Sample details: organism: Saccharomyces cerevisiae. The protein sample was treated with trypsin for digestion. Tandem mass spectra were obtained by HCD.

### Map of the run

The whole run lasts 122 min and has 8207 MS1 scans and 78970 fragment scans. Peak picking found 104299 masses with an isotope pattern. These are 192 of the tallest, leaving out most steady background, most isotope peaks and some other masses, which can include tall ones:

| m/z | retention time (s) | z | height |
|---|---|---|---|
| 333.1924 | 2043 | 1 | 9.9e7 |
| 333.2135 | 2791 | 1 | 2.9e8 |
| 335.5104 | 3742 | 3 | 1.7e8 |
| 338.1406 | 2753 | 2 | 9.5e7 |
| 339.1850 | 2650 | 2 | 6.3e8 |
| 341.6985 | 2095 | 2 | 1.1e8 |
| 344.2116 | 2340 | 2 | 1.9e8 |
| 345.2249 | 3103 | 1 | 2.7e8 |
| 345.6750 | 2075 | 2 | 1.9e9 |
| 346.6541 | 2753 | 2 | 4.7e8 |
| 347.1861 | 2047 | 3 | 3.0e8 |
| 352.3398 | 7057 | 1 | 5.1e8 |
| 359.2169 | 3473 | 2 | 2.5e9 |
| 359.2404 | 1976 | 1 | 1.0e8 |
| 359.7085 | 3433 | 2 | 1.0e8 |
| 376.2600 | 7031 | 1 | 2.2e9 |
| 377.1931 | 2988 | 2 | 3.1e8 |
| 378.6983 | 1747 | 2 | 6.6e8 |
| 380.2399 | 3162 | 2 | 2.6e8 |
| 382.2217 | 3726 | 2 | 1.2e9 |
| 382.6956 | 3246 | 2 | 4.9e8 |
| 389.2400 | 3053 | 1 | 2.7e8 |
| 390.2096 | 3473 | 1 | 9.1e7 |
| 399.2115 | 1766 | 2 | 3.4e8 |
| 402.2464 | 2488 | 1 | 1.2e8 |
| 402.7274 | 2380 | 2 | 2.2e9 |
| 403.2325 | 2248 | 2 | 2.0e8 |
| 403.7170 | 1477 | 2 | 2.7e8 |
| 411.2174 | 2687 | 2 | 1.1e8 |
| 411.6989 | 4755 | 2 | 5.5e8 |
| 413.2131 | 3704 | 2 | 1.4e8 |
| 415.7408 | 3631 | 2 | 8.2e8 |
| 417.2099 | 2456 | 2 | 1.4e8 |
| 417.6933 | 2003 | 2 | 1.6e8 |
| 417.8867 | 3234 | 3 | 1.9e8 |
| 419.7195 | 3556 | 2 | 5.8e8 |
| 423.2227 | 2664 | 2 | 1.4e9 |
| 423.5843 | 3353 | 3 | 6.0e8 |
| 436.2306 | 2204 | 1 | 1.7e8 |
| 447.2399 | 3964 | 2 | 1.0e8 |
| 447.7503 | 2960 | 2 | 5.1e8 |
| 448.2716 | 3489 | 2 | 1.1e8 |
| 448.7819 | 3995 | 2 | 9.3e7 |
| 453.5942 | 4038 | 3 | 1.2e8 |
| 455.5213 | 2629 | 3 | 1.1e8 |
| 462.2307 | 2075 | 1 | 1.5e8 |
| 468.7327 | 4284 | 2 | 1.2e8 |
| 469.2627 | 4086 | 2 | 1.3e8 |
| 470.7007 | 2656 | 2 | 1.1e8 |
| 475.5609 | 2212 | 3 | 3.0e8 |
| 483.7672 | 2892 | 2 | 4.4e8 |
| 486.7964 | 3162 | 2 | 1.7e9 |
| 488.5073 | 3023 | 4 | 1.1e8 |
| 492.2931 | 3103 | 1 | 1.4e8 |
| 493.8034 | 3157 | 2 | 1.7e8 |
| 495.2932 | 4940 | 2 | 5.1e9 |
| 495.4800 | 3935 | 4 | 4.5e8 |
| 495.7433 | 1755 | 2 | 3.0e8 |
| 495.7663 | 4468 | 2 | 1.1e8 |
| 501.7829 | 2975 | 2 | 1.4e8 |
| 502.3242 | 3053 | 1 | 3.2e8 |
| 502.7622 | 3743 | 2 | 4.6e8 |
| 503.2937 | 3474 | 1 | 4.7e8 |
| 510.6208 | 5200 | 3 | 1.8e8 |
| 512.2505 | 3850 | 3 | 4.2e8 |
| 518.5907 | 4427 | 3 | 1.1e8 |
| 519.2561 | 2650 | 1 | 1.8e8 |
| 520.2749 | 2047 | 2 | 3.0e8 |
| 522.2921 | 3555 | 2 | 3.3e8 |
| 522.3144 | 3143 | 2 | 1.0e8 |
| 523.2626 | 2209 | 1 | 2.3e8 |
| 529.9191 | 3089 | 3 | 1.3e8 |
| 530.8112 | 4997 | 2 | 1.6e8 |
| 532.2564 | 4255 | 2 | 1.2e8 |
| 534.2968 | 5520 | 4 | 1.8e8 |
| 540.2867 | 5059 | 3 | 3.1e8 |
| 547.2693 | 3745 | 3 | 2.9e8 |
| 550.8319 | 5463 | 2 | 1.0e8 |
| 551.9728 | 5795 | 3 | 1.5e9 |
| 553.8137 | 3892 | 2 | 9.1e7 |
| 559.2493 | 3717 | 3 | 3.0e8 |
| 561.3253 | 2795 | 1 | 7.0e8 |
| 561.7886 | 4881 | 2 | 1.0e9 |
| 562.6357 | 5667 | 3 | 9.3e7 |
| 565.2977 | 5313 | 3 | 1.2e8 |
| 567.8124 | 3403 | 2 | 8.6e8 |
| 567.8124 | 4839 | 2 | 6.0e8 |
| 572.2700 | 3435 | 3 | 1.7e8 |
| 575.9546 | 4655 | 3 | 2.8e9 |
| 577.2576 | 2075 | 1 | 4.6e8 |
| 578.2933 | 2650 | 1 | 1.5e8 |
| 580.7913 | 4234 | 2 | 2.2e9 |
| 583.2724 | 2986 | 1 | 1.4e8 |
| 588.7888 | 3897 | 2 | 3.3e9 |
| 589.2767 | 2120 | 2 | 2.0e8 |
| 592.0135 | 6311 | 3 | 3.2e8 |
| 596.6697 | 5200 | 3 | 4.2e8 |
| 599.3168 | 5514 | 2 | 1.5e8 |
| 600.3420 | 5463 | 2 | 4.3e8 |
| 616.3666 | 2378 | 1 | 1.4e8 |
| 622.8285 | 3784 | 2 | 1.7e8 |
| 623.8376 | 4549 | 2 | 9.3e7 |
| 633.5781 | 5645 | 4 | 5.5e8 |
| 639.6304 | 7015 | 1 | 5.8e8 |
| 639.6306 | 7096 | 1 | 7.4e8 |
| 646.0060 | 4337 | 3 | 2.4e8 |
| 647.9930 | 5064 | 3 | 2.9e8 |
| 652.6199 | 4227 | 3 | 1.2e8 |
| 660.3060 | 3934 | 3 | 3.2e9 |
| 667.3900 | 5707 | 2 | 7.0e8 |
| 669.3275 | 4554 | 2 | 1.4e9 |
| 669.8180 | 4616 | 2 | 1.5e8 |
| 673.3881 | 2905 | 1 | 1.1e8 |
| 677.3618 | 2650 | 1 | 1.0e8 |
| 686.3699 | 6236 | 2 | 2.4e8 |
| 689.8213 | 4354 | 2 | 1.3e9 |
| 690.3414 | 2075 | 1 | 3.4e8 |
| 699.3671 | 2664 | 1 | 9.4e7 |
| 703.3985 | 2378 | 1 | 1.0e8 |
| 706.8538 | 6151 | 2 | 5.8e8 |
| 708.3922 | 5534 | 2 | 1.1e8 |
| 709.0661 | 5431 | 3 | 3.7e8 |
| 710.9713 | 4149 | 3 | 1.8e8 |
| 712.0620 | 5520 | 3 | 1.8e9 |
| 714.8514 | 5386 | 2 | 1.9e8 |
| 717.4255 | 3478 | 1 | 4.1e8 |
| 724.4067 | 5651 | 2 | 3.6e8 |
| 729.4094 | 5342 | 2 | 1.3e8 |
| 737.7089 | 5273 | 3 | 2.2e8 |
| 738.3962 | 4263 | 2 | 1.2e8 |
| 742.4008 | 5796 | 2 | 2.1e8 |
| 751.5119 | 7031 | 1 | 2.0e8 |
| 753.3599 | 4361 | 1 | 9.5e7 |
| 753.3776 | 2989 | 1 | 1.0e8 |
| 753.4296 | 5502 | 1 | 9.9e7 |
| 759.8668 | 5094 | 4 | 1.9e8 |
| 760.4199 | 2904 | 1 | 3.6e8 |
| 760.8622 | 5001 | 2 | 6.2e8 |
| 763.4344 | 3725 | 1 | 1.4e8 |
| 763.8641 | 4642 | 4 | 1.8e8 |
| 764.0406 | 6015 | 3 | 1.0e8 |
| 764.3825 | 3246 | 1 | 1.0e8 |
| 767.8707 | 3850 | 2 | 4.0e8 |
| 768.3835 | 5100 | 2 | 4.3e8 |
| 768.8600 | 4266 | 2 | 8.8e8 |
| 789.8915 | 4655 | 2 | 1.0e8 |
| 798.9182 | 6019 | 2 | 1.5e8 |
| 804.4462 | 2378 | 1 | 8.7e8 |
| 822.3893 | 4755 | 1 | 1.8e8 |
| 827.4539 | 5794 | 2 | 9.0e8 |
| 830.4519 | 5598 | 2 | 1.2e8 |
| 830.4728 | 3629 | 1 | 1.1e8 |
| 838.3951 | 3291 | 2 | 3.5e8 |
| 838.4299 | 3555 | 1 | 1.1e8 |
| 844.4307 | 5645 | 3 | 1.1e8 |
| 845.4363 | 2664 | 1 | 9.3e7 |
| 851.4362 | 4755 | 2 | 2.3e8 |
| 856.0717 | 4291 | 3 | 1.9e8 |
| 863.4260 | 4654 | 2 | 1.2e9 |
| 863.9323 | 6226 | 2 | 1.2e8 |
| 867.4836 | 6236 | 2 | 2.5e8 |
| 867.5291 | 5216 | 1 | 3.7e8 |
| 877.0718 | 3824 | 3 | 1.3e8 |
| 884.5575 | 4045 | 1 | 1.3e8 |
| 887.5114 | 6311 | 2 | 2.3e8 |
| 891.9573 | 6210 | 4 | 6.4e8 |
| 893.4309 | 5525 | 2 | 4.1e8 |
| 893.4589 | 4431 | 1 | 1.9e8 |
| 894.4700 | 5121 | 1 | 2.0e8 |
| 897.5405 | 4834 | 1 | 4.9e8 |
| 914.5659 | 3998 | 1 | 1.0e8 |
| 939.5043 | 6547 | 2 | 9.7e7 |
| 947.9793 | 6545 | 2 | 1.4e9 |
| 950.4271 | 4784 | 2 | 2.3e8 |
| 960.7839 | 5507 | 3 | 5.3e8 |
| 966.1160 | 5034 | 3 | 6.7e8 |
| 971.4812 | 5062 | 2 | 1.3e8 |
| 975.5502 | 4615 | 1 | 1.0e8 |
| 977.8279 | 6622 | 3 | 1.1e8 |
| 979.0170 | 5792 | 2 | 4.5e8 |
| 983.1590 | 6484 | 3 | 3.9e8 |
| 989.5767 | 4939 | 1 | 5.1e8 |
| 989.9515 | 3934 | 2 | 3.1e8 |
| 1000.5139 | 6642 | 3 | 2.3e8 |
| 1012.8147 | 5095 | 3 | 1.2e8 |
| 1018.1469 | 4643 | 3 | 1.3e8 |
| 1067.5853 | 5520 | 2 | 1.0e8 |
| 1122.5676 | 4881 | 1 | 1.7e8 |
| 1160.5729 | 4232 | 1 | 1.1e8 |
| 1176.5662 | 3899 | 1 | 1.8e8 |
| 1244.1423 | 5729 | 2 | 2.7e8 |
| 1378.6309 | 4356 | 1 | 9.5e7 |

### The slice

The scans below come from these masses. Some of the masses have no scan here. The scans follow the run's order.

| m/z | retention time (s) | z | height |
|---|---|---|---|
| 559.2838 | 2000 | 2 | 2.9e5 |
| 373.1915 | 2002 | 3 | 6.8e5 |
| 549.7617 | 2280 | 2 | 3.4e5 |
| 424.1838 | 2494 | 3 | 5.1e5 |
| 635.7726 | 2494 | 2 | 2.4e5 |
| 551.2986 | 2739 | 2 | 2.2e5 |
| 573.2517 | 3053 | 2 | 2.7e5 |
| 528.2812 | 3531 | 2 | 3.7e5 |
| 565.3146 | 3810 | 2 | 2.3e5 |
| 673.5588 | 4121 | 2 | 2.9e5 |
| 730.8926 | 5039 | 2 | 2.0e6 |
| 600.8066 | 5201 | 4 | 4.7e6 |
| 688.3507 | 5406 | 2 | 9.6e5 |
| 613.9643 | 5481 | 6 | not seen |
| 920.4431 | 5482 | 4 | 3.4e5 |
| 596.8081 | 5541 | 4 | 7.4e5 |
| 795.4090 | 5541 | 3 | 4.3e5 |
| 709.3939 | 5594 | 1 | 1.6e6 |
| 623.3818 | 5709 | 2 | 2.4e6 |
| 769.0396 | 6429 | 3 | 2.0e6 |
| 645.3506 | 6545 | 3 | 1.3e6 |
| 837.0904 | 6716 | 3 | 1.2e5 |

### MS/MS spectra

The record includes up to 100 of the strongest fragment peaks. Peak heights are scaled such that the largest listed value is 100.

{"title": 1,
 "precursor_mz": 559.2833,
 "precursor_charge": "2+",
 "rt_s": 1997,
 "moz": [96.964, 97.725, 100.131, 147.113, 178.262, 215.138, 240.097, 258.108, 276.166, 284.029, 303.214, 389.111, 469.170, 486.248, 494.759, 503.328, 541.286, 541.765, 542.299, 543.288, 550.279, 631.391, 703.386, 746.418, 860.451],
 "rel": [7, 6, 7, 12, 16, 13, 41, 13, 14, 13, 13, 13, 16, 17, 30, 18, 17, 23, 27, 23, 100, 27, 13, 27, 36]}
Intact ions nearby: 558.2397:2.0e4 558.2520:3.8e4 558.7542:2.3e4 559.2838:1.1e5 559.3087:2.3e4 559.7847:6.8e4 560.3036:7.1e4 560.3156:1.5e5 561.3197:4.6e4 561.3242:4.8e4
Possible peptides: {"EQNDQSLRK": "near certain"}
Interpreted peaks: y(1) = 147.113 | b(2)-H2O = 240.097 | b(2) = 258.108 | y(2) = 303.214 | b(4)-H2O = 469.170 | y(8)-NH3++ = 486.248 | y(8)++ = 494.759 | y(4) = 503.328 | precursor-H2O++ = 550.279 | y(5) = 631.391 | y(6) = 746.418 | y(7) = 860.451

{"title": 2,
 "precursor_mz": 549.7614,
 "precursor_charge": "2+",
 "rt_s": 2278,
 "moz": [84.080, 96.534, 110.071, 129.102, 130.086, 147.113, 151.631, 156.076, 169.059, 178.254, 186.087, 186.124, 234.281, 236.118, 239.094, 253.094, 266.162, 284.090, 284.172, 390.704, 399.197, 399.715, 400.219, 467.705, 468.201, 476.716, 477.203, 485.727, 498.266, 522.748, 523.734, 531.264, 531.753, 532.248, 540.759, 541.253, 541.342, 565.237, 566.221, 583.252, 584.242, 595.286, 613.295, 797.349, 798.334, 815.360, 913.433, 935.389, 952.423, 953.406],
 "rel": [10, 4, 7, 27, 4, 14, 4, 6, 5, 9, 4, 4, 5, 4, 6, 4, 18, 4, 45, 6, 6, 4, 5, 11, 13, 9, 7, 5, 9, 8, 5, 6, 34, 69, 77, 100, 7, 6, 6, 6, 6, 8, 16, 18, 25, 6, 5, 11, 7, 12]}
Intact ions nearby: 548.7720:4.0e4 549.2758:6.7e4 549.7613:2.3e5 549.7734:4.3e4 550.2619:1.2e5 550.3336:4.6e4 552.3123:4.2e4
Possible peptides: {"QGDGKDVDHK": "near certain"}
Interpreted peaks: Imm-K-NH3 = 84.080 | Imm-H = 110.071 | y(1)-H2O = 129.102 | y(1)-NH3 = 130.086 | y(1) = 147.113 | b(2)-NH3 = 169.059 | b(2) = 186.087 | internal-GK = 186.124 | internal-DH = 253.094 | y(2)-H2O = 266.162 | b(3)-NH3 = 284.090 | y(2) = 284.172 | y(7)-H2O++ = 390.704 | y(3) = 399.197 | y(7)++ = 399.715 | internal-GKDV = 400.219 | b(9)-H2O++ = 467.705 | b(9)-NH3++ = 468.201 | b(9)++ = 476.716 | y(9)++ = 485.727 | y(4) = 498.266 | precursor-H2O++ = 540.759 | precursor-NH3++ = 541.253 | b(6)-H2O = 583.252 | b(6)-NH3 = 584.242 | y(5)-H2O = 595.286 | y(5) = 613.295 | b(8)-H2O = 797.349 | b(8)-NH3 = 798.334 | b(8) = 815.360 | y(8) = 913.433 | b(9)-NH3 = 935.389 | b(9) = 952.423

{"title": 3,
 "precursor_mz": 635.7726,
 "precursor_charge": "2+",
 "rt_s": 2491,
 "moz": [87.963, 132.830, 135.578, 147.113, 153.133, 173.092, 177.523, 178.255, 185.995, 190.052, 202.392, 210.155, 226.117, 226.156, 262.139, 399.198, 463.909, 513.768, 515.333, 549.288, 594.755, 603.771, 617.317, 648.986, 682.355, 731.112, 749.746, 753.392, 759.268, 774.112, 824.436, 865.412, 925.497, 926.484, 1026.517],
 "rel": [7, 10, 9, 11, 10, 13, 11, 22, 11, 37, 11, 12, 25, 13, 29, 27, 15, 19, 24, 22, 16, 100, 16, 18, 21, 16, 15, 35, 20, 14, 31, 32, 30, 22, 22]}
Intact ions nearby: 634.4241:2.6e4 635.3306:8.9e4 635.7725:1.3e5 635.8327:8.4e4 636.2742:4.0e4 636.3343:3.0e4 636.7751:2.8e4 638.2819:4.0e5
Possible peptides: {"[Acetyl]-M[Oxidation]DTSHEIHDK": "near certain"}
Interpreted peaks: y(1) = 147.113 | b(1) = 190.052 | y(2) = 262.139 | y(3) = 399.198 | precursor-CH4SO++ = 603.771 | b(6) = 759.268 | y(7) = 865.412

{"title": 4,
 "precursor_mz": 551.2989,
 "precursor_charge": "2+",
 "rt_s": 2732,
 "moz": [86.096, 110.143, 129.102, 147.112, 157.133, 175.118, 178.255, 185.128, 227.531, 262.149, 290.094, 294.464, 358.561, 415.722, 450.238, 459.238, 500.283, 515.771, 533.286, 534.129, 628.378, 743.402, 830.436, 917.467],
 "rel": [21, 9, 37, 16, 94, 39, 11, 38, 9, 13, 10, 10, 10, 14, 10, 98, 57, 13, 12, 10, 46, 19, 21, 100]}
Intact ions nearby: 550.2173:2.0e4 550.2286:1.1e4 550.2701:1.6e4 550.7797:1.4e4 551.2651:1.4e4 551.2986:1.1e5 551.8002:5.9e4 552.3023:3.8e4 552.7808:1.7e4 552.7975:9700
Possible peptides: {"AISSDKPIDR": "near certain"}
Interpreted peaks: Imm-L/I = 86.096 | a(2) = 157.133 | y(1) = 175.118 | b(2) = 185.128 | y(7)++ = 415.722 | y(8)-H2O++ = 450.238 | y(8)++ = 459.238 | y(4) = 500.283 | y(5) = 628.378 | y(6) = 743.402 | y(7) = 830.436 | y(8) = 917.467

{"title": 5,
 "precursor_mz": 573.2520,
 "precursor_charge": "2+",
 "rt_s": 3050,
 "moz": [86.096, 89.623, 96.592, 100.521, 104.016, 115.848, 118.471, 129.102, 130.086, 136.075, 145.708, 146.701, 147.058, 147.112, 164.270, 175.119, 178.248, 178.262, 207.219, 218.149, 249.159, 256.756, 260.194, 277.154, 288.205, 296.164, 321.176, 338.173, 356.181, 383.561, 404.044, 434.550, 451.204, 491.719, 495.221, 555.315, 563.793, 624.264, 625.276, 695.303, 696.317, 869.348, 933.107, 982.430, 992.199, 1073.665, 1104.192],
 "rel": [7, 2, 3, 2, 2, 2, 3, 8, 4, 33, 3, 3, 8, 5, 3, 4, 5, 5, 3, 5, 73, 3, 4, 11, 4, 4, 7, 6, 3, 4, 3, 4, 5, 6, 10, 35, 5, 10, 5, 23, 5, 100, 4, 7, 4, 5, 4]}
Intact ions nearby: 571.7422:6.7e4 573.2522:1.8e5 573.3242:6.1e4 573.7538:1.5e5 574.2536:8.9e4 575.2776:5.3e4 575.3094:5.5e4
Possible peptides: {"YIC[+71.0371]AEC[+71.0371]SSK": "very likely"}
Interpreted peaks: Imm-L/I = 86.096 | y(1)-H2O = 129.102 | y(1)-NH3 = 130.086 | Imm-Y = 136.075 | y(1) = 147.112 | a(2) = 249.159 | b(2) = 277.154 | y(3) = 321.176 | b(3) = 451.204 | y(8)++ = 491.719 | y(4) = 495.221 | y(5) = 624.264 | y(6) = 695.303 | y(7) = 869.348 | y(8) = 982.430

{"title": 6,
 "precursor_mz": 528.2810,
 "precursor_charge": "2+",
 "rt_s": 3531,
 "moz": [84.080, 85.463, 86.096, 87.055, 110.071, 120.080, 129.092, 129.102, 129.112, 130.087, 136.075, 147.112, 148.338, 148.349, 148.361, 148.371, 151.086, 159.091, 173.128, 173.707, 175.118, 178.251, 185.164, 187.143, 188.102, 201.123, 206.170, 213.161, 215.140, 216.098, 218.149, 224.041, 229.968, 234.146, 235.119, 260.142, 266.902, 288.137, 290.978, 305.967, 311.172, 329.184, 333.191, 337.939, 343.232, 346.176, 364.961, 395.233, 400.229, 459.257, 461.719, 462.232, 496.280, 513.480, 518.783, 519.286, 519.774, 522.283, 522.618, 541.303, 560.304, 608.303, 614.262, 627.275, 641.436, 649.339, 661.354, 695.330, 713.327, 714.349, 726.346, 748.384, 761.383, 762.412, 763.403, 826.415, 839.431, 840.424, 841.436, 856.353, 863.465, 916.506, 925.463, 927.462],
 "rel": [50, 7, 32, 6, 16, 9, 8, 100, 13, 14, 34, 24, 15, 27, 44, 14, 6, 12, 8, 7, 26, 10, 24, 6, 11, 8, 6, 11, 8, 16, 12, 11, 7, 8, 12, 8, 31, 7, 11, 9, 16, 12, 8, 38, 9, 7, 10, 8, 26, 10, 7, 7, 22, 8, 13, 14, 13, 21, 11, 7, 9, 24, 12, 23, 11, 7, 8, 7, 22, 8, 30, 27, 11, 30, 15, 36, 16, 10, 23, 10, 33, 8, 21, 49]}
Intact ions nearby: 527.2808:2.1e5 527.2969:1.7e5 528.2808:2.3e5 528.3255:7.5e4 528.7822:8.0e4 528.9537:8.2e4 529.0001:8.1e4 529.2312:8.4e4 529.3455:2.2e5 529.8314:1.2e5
Possible peptides: {"KTLVEM[Oxidation]YR": "very likely"}
Interpreted peaks: Imm-K-NH3 = 84.080 | Imm-L/I = 86.096 | Imm-R = 129.112 | Imm-Y = 136.075 | y(1) = 175.118 | b(3) = 343.232 | precursor-CH4SO++ = 496.280 | precursor-NH3++ = 519.774 | y(4) = 614.262 | y(5) = 713.327 | y(6)-CH4SO = 762.412 | y(6) = 826.415 | y(7)-CH4SO = 863.465 | y(7) = 927.462

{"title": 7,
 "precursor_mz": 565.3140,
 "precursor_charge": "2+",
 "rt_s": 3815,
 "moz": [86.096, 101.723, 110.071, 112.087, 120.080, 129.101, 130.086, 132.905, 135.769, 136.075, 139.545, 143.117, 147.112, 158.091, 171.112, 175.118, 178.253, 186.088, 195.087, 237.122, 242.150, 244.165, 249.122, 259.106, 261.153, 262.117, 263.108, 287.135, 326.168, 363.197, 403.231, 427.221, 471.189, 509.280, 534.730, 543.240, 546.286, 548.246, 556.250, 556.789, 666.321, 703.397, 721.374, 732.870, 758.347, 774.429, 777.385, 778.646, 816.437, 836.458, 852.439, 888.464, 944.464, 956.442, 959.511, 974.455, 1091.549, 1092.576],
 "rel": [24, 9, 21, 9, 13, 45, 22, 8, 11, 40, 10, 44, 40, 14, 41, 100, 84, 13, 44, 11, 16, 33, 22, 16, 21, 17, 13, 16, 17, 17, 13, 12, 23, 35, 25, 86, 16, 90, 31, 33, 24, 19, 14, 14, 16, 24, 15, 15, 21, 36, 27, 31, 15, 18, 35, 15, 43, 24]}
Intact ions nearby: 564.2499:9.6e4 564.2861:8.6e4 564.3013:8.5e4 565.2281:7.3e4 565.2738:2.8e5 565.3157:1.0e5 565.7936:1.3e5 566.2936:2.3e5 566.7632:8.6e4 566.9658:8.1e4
Possible peptides: {"AVANATELVNK": "near certain"}
Interpreted peaks: Imm-L/I = 86.096 | y(1)-H2O = 129.101 | y(1)-NH3 = 130.086 | a(2) = 143.117 | y(1) = 147.112 | b(2) = 171.112 | b(3) = 242.150 | y(2) = 261.153 | internal-NAT = 287.135 | b(5) = 427.221 | precursor-NH3++ = 556.789 | y(6) = 703.397 | y(7) = 774.429 | b(9)-NH3 = 852.439 | y(8) = 888.464 | y(9) = 959.511

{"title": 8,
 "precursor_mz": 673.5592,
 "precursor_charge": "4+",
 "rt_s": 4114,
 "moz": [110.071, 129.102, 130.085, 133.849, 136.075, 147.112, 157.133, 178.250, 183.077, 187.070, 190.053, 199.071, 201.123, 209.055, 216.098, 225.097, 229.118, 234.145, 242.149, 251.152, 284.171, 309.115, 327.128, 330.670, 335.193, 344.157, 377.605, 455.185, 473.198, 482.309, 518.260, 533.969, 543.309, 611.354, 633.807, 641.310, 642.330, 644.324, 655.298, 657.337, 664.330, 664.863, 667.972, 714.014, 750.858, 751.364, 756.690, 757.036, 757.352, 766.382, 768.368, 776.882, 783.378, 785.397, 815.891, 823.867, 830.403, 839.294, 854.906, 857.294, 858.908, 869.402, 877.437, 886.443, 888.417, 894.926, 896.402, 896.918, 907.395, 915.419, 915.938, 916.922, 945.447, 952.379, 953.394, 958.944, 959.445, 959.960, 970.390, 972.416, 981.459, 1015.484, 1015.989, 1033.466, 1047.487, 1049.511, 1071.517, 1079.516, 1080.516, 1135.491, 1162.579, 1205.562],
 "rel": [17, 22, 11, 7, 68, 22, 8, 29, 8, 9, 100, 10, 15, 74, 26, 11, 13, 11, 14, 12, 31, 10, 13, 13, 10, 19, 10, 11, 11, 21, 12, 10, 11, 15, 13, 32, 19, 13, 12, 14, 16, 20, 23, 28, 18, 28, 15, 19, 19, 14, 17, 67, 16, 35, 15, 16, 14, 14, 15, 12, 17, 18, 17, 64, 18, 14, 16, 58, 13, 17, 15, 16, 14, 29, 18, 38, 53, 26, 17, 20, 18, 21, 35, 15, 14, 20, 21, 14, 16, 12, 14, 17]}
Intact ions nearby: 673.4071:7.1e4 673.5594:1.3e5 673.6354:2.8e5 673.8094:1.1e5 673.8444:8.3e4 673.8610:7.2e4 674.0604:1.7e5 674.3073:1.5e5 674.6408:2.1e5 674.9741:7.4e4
Possible peptides: {"[+42.0106]-M[+15.9949]ESQQLSNYPHISHGSAC[+71.0371]ASVTSK": "very likely"}
Interpreted peaks: Imm-H = 110.071 | y(1)-H2O = 129.102 | y(1)-NH3 = 130.085 | Imm-Y = 136.075 | y(1) = 147.112 | b(1) = 190.053 | internal-GSA = 216.098 | y(2) = 234.145 | y(3) = 335.193 | internal-SQQ = 344.157 | internal-ESQQ = 473.198 | y(15)+++ = 518.260 | y(7) = 766.382 | y(15)-NH3++ = 768.368 | y(15)++ = 776.882 | y(17)++ = 915.419 | y(18)++ = 958.944 | y(18)++ isotope = 959.445 | y(10) = 981.459 | y(19)++ = 1015.484 | y(19)++ isotope = 1015.989 | y(20)++ = 1079.516 | y(12) = 1205.562

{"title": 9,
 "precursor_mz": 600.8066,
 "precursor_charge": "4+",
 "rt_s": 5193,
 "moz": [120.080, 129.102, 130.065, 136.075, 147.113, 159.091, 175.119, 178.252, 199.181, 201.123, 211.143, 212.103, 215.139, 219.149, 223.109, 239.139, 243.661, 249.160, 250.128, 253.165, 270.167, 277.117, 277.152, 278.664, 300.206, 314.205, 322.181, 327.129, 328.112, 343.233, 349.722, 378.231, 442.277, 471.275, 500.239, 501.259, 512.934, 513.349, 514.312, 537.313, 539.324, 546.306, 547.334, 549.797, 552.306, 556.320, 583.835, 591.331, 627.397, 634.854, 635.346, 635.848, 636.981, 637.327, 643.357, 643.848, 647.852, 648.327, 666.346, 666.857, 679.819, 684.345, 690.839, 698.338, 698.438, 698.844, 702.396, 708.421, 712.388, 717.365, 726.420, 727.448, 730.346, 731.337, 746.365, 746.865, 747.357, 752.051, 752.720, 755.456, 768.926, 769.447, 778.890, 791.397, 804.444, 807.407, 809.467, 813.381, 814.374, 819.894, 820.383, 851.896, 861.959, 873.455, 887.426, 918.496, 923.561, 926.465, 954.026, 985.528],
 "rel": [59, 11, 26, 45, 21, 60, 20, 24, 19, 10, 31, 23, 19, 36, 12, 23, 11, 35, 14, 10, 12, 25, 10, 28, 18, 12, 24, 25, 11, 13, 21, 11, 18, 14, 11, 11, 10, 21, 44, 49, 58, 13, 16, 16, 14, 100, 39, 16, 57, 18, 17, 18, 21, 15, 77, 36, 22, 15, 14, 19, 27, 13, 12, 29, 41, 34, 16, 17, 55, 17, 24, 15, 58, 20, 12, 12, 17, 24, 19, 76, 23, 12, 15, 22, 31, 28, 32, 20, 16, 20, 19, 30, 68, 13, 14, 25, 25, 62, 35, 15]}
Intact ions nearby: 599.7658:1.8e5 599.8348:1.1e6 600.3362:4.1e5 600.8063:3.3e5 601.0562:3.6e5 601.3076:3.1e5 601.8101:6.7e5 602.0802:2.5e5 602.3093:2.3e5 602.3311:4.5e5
Possible peptides: {"IRPFLAGWTNM[Oxidation]SHM[Oxidation]GLPQGVR": "near certain"}
Interpreted peaks: Imm-F = 120.080 | Imm-W = 159.091 | y(1) = 175.119 | b(2)-NH3 = 253.165 | y(5)++ = 278.664 | b(5)++ = 314.205 | b(6)++ = 349.722 | b(7)++ = 378.231 | b(8)++ = 471.275 | b(4) = 514.312 | y(5) = 556.320 | b(5) = 627.397 | y(12)++ = 679.819 | b(6) = 698.438 | y(7) = 726.420 | y(13)++ = 730.346 | b(7) = 755.456 | y(8)-CH4SO = 809.467 | y(14)-H2O++ = 814.374 | y(15)-CH4SO++ = 819.894 | y(15)++ = 851.896 | y(8) = 873.455 | y(16)++ = 887.426

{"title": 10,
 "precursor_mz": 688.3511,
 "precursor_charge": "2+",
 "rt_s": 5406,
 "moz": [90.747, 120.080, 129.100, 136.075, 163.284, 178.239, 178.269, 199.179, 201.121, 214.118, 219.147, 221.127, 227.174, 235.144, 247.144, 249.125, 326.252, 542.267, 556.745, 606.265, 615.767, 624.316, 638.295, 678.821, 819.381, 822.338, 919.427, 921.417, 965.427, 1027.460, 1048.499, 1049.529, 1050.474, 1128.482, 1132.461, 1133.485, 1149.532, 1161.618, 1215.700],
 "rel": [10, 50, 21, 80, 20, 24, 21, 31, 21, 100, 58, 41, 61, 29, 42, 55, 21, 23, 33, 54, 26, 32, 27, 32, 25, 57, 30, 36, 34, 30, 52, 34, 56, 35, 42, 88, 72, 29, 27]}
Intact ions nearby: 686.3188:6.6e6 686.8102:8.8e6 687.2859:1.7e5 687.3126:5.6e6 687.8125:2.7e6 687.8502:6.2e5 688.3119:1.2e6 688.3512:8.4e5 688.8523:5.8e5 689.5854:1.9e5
Possible peptides: {"LLVEVC[+71.0371]GEEWK": "very likely"}
Interpreted peaks: a(2) = 199.179 | b(2) = 227.174 | y(6) = 822.338 | y(7) = 921.417 | y(8) = 1050.474 | y(9) = 1149.532

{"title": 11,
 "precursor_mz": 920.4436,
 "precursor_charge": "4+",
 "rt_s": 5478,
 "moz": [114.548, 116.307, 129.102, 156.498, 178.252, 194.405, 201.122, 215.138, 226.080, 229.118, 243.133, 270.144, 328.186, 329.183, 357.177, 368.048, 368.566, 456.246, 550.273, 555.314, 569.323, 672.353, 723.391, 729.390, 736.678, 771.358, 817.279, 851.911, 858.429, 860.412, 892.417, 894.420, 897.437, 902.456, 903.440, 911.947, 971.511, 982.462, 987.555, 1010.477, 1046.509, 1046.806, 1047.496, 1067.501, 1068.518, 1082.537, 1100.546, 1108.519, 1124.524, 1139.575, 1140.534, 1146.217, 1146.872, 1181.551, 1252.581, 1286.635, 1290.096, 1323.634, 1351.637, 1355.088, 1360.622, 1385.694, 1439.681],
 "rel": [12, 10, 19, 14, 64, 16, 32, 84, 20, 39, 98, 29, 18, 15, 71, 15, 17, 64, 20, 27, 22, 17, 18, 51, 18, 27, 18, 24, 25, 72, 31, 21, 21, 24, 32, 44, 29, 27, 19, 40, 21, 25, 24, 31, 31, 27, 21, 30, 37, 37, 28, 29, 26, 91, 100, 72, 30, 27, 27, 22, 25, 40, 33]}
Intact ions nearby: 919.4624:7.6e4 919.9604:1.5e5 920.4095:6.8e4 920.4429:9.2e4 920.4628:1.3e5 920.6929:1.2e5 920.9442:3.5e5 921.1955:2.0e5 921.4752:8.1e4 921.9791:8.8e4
Possible peptides: {"LELGQGQYHSIEHYALHDNIMEEIEGPKDANK": "very likely"}
Interpreted peaks: y(1)-H2O = 129.102 | a(2) = 215.138 | b(2) = 243.133 | y(7) = 729.390 | y(15)++ = 851.911 | y(8) = 858.429 | b(22)+++ = 860.412 | b(16)-NH3++ = 911.947 | y(9) = 971.511 | b(18)++ = 1046.509 | y(27)+++ = 1046.806 | y(10)-H2O = 1082.537 | y(10) = 1100.546 | y(29)+++ = 1108.519 | y(30)+++ = 1146.217 | b(22)++ = 1290.096 | y(12) = 1360.622
Looks chimeric with: SISISVAGGGGGFGAAGGFGGR [z=2] - b(2) = 201.122 | y(6) = 550.273 | y(12) = 1010.477 | y(13) = 1067.501 | y(14) = 1124.524 | y(16) = 1252.581 | y(17) = 1351.637

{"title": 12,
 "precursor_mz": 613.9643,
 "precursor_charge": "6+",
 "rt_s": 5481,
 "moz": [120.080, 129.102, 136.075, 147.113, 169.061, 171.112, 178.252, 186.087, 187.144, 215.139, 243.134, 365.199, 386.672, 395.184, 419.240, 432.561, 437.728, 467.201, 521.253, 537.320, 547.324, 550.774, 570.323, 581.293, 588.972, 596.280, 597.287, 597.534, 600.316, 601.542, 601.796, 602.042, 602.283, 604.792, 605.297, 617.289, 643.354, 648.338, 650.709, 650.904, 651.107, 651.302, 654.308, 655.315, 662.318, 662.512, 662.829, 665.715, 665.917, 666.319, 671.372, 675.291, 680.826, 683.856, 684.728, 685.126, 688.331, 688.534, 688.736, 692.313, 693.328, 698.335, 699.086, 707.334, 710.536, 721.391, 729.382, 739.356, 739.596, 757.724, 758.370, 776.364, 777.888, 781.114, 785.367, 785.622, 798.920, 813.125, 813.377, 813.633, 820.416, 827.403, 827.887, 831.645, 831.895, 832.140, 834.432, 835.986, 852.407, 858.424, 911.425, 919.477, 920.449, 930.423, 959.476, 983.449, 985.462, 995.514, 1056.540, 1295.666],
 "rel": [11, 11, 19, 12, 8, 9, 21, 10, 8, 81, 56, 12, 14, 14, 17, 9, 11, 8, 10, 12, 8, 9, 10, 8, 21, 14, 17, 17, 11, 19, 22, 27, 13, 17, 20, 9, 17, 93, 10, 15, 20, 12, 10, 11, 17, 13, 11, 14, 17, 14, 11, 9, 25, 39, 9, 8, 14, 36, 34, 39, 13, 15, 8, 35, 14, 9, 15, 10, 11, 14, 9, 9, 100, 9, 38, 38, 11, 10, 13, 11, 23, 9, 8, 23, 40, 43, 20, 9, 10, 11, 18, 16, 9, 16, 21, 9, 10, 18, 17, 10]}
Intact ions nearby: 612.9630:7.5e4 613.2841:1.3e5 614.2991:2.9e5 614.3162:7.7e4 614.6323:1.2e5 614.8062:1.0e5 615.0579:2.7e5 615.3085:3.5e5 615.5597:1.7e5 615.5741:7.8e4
The same neutral mass as scan 11, in a different charge state and at about the same time. The peaks in common include that scan's b(2), y(7) and y(8).
Possible peptides: {"LELGQGQYHSIEHYALHDNIMEEIEGPKDANK": "toss-up"}
Interpreted peaks: y(1)-H2O = 129.102 | Imm-Y = 136.075 | y(1) = 147.113 | a(2) = 215.139 | b(2) = 243.134 | y(7)++ = 365.199 | y(10)++ = 550.774 | b(6)-NH3 = 581.293 | b(11)-NH3++ = 605.297 | y(12)++ = 680.826 | y(7) = 729.382 | y(14)-H2O++ = 785.367 | y(8) = 858.424 | y(16)-H2O++ = 911.425 | b(16)++ = 920.449

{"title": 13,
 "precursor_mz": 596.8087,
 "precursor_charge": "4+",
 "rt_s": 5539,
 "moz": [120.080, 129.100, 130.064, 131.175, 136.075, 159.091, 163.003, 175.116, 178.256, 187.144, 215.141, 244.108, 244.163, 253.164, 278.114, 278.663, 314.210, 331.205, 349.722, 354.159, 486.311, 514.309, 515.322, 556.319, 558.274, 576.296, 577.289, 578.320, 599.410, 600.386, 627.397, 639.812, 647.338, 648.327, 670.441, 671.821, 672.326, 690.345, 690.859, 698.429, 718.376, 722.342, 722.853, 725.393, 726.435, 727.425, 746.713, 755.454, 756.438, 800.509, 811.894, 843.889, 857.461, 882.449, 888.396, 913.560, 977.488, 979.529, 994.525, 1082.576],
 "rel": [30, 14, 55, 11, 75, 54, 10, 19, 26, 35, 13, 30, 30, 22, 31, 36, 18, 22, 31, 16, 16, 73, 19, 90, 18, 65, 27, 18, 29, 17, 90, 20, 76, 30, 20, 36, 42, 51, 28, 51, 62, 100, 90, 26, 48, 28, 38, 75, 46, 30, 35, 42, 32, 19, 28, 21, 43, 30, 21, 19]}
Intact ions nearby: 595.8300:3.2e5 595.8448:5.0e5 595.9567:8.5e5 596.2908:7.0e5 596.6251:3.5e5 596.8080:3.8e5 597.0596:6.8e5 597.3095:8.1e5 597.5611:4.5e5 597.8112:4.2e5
Against scan 9, this peptide measures about 15.99 Da lighter. The peaks in common include scan 9's b(5), b(6), b(6)++, b(7), y(1), y(5), y(5)++ and y(7). Moved by the same mass, divided by the ion's charge: scan 9's y(8) to 857.461, y(12)++ to 671.821, y(13)++ to 722.342, y(15)++ to 843.889.
Possible peptides: {"IRPFLAGWTNM[Oxidation]SHMGLPQGVR": "very likely"}
Interpreted peaks: Imm-F = 120.080 | Imm-W = 159.091 | y(1) = 175.116 | internal-GW = 244.108 | b(2)-NH3 = 253.164 | y(5)++ = 278.663 | y(3) = 331.205 | b(6)++ = 349.722 | b(4) = 514.309 | y(5) = 556.319 | b(5) = 627.397 | a(6) = 670.441 | y(12)++ = 671.821 | y(12)++ isotope = 672.326 | y(13)-CH4SO++ = 690.345 | b(6) = 698.429 | y(13)++ = 722.342 | y(7) = 726.435 | b(7) = 755.454 | y(15)-CH4SO++ = 811.894 | y(15)++ = 843.889 | y(8) = 857.461 | y(9)-NH3 = 977.488 | y(9) = 994.525

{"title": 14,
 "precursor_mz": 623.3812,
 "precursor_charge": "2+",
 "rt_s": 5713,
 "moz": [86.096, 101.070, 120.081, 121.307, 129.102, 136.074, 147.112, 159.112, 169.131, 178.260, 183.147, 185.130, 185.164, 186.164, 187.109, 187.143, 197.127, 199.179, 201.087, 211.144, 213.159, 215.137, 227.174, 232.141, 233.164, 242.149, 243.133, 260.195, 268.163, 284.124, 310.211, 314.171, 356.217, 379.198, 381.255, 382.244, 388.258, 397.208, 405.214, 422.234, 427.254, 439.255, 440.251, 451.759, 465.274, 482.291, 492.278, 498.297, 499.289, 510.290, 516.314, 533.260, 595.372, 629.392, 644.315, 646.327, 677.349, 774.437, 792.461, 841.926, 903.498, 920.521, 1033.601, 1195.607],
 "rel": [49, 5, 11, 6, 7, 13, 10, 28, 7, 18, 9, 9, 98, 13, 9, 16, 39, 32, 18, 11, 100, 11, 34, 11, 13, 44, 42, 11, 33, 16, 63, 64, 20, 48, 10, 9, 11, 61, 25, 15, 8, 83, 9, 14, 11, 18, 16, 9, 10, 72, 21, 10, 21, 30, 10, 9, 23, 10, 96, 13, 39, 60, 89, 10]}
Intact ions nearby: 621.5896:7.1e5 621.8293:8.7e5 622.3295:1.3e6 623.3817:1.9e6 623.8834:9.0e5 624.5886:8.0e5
Possible peptides: {"VIIQYLQQLK": "near certain"}
Interpreted peaks: Imm-L/I = 86.096 | Imm-Q = 101.070 | y(1)-H2O = 129.102 | Imm-Y = 136.074 | y(1) = 147.112 | a(2) = 185.164 | b(2) = 213.159 | y(2) = 260.195 | y(3) = 388.258 | internal-IQY = 405.214 | y(4)-NH3 = 499.289 | y(4) = 516.314 | y(5) = 629.392 | y(6) = 792.461 | y(7)-NH3 = 903.498 | y(7) = 920.521 | y(8) = 1033.601

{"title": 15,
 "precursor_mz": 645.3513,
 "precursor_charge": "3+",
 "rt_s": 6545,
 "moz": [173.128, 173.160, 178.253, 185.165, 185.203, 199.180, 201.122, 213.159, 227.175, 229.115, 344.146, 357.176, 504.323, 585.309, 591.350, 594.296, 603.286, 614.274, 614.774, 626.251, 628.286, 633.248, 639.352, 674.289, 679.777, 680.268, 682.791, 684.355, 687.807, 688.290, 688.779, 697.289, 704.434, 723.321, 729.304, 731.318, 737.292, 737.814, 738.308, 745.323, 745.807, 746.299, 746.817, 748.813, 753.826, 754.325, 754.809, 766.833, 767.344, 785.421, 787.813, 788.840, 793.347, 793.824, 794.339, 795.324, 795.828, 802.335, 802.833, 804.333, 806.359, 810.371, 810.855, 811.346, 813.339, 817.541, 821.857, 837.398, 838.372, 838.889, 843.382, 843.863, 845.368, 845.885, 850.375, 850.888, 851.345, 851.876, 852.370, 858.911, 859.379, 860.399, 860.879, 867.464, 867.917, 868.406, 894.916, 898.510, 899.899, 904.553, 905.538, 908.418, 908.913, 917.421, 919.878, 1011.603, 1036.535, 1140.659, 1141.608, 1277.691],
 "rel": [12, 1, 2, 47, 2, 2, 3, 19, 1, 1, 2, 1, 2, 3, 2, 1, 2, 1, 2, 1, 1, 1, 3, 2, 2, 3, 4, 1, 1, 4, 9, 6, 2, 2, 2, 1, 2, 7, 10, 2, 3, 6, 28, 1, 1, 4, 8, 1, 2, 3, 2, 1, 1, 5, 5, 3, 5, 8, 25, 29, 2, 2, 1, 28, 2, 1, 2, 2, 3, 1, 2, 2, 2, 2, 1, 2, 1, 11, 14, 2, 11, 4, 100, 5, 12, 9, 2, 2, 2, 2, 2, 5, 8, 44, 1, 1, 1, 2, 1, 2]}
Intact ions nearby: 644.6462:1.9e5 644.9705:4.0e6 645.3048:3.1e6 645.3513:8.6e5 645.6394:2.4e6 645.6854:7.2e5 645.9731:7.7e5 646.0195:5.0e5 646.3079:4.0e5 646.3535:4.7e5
Possible peptides: {"SIDDLIHEIITVGPHFK": "toss-up"}
Interpreted peaks: a(2) = 173.128 | b(2) = 201.122 | y(5) = 585.309 | y(11)++ = 639.352 | y(7) = 785.421 | y(15)++ = 867.464 | y(8) = 898.510 | y(9) = 1011.603 | b(9) = 1036.535 | y(10) = 1140.659 | y(11) = 1277.691

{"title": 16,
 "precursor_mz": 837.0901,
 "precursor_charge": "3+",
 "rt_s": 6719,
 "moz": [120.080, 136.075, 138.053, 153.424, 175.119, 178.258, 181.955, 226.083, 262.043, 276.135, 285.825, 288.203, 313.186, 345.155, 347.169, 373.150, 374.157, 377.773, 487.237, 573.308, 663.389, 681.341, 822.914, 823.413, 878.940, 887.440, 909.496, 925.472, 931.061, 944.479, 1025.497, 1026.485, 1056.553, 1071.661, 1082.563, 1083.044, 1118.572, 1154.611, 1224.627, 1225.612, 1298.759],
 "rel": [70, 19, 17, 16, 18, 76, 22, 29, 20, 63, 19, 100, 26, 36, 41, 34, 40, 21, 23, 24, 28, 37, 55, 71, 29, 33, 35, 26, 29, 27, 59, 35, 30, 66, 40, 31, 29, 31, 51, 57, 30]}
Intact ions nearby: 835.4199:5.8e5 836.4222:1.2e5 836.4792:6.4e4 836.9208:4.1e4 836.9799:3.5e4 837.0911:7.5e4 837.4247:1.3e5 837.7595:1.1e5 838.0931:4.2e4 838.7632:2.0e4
Possible peptides: {"GAFALYLEPWHADIFDFIDIR": "near certain"}
Interpreted peaks: Imm-F = 120.080 | Imm-Y = 136.075 | y(1) = 175.119 | b(3) = 276.135 | y(2) = 288.203 | b(4) = 347.169 | y(5) = 663.389 | y(11)++ = 681.341 | y(13)++ = 822.914 | y(13)++ isotope = 823.413 | y(14)++ = 887.440 | y(7) = 925.472 | b(9)-H2O = 944.479 | y(16)++ = 1025.497 | y(10) = 1224.627

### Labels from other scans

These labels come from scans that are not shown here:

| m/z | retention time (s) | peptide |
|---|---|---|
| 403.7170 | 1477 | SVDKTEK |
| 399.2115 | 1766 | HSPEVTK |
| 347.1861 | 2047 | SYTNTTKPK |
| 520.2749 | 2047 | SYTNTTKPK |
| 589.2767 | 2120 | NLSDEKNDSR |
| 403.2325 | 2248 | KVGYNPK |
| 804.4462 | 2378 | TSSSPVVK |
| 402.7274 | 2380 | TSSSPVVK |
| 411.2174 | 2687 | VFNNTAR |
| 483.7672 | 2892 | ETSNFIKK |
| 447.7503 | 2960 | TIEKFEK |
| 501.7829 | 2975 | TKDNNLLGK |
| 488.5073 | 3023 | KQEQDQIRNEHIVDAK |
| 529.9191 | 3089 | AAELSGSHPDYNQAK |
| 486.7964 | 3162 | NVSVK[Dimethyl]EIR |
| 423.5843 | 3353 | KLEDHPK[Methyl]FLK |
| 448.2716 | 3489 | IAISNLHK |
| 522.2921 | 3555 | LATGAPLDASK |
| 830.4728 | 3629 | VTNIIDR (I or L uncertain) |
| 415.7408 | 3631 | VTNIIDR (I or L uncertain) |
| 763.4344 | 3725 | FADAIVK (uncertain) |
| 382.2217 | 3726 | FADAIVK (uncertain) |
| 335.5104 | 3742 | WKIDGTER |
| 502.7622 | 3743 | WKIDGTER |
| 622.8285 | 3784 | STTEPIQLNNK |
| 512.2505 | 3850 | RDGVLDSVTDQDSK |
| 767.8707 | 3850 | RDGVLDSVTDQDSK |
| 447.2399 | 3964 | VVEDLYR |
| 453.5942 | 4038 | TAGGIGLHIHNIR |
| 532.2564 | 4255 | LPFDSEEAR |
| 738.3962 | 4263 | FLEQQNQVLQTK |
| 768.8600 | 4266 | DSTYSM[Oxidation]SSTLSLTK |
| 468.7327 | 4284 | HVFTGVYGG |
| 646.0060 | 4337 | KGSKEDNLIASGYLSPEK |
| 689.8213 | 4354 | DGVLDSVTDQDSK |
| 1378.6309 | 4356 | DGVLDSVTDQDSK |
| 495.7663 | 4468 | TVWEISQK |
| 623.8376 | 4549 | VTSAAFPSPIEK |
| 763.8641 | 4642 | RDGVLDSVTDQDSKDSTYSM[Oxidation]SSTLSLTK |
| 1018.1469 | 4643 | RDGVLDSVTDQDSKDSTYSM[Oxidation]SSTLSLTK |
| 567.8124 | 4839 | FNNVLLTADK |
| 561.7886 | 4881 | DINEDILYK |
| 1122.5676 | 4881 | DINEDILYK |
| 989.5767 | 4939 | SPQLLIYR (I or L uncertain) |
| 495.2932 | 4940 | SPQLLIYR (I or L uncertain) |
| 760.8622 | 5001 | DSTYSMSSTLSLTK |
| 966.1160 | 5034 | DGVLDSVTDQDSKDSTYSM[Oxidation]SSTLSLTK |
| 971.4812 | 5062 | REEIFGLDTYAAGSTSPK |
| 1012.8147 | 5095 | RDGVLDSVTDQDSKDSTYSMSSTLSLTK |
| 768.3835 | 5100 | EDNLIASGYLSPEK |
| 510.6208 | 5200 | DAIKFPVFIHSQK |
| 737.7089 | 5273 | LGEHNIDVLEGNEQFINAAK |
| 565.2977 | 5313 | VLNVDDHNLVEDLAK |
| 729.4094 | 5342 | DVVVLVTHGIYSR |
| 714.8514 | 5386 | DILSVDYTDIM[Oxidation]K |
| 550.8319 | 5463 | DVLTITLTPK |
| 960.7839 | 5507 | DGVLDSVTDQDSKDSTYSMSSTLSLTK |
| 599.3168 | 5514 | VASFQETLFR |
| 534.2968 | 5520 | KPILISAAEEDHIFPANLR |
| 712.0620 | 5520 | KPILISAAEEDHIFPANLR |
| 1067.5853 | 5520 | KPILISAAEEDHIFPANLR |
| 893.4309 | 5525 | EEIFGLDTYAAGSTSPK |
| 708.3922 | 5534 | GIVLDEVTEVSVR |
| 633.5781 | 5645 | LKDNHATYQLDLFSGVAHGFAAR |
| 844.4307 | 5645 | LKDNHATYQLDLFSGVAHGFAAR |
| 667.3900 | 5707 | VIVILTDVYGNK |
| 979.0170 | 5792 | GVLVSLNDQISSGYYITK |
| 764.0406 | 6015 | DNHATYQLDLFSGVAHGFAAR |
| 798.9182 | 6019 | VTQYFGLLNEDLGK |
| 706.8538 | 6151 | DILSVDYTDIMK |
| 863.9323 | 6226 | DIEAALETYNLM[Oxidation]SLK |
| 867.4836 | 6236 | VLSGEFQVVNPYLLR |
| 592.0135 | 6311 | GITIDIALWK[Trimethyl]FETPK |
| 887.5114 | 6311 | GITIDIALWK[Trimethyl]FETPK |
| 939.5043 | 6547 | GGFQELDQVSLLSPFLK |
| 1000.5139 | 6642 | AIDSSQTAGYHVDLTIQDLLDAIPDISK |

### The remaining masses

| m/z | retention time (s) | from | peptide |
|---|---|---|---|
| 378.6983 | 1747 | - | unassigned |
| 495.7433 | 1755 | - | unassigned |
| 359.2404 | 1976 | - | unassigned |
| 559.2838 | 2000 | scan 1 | EQNDQSLRK |
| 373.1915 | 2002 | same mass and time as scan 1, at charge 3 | EQNDQSLRK |
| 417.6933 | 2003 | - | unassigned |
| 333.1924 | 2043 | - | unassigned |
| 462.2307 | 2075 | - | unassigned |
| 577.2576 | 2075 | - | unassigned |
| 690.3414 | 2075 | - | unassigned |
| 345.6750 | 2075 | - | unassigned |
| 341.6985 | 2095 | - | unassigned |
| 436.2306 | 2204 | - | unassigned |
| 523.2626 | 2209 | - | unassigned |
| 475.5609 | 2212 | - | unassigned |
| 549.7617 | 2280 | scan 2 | QGDGKDVDHK |
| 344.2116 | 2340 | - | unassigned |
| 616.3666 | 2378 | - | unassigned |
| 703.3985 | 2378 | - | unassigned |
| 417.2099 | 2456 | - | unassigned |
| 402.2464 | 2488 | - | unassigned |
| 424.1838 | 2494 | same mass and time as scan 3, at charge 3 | [Acetyl]-M[Oxidation]DTSHEIHDK |
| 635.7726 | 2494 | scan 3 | [Acetyl]-M[Oxidation]DTSHEIHDK |
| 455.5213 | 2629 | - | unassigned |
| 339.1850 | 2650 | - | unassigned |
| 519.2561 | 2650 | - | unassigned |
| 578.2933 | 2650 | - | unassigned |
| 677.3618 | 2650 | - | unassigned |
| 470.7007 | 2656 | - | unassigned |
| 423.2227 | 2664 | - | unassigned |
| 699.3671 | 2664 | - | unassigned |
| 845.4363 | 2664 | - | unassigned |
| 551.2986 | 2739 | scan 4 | AISSDKPIDR |
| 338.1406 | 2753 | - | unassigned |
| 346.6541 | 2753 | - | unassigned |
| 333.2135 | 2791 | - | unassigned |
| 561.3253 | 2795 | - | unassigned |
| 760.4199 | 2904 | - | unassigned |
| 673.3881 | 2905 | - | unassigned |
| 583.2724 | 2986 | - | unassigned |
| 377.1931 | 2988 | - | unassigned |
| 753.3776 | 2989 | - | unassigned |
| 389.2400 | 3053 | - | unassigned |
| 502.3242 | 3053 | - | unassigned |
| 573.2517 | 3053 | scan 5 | YIC[+71.0371]AEC[+71.0371]SSK |
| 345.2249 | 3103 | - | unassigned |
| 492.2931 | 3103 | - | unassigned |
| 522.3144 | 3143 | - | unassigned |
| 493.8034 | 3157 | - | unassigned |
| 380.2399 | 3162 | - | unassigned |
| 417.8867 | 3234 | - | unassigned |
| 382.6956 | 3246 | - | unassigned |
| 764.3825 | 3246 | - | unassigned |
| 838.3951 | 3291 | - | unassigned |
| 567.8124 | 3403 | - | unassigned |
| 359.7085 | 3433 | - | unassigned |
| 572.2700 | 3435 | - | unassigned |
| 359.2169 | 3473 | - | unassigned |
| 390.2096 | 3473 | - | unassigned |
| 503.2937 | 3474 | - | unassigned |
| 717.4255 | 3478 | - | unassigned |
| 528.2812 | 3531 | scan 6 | KTLVEM[Oxidation]YR |
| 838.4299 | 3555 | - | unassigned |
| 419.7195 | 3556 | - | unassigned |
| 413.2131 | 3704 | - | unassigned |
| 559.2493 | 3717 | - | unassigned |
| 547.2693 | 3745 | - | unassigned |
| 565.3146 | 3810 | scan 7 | AVANATELVNK |
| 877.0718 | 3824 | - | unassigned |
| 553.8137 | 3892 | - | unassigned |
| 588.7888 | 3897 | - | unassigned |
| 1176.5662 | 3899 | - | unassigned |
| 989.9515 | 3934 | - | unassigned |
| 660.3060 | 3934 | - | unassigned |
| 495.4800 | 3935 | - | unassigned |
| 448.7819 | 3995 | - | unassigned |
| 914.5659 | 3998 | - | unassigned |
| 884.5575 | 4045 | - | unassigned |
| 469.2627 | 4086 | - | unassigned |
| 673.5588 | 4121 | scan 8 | [+42.0106]-M[+15.9949]ESQQLSNYPHISHGSAC[+71.0371]ASVTSK |
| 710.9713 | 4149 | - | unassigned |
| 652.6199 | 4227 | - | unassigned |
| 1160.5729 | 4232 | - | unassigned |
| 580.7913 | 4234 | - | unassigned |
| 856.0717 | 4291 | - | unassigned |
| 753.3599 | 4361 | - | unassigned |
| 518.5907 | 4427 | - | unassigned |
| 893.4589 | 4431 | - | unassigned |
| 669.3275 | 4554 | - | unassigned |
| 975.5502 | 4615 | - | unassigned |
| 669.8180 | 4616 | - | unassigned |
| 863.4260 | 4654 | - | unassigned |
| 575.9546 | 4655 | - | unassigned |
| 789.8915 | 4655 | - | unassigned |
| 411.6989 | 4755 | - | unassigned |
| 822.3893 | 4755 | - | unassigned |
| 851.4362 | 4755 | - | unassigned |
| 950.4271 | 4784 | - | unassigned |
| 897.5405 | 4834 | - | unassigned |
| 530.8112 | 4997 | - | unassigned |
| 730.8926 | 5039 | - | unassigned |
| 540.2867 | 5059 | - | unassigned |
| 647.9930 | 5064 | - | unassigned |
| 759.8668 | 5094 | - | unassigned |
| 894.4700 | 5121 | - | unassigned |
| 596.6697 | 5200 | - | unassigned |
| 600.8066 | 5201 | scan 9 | IRPFLAGWTNM[Oxidation]SHM[Oxidation]GLPQGVR |
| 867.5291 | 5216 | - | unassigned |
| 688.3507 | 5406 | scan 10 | LLVEVC[+71.0371]GEEWK |
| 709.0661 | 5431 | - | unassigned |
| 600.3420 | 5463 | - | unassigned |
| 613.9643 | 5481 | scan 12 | LELGQGQYHSIEHYALHDNIMEEIEGPKDANK (uncertain) |
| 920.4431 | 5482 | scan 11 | LELGQGQYHSIEHYALHDNIMEEIEGPKDANK |
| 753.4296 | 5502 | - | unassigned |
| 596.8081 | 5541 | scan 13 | IRPFLAGWTNM[Oxidation]SHMGLPQGVR |
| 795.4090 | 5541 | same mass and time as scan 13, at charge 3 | IRPFLAGWTNM[Oxidation]SHMGLPQGVR |
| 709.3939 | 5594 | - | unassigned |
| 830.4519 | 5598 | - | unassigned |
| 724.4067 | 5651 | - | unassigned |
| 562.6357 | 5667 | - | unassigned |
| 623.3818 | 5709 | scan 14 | VIIQYLQQLK |
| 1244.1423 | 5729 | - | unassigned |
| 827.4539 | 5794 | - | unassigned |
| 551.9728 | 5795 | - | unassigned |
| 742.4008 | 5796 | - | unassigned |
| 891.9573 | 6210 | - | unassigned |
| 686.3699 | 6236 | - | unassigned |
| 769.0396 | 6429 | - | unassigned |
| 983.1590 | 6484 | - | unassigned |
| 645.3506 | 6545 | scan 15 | SIDDLIHEIITVGPHFK (only a guess) |
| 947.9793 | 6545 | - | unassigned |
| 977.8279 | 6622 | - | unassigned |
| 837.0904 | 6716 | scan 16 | GAFALYLEPWHADIFDFIDIR |
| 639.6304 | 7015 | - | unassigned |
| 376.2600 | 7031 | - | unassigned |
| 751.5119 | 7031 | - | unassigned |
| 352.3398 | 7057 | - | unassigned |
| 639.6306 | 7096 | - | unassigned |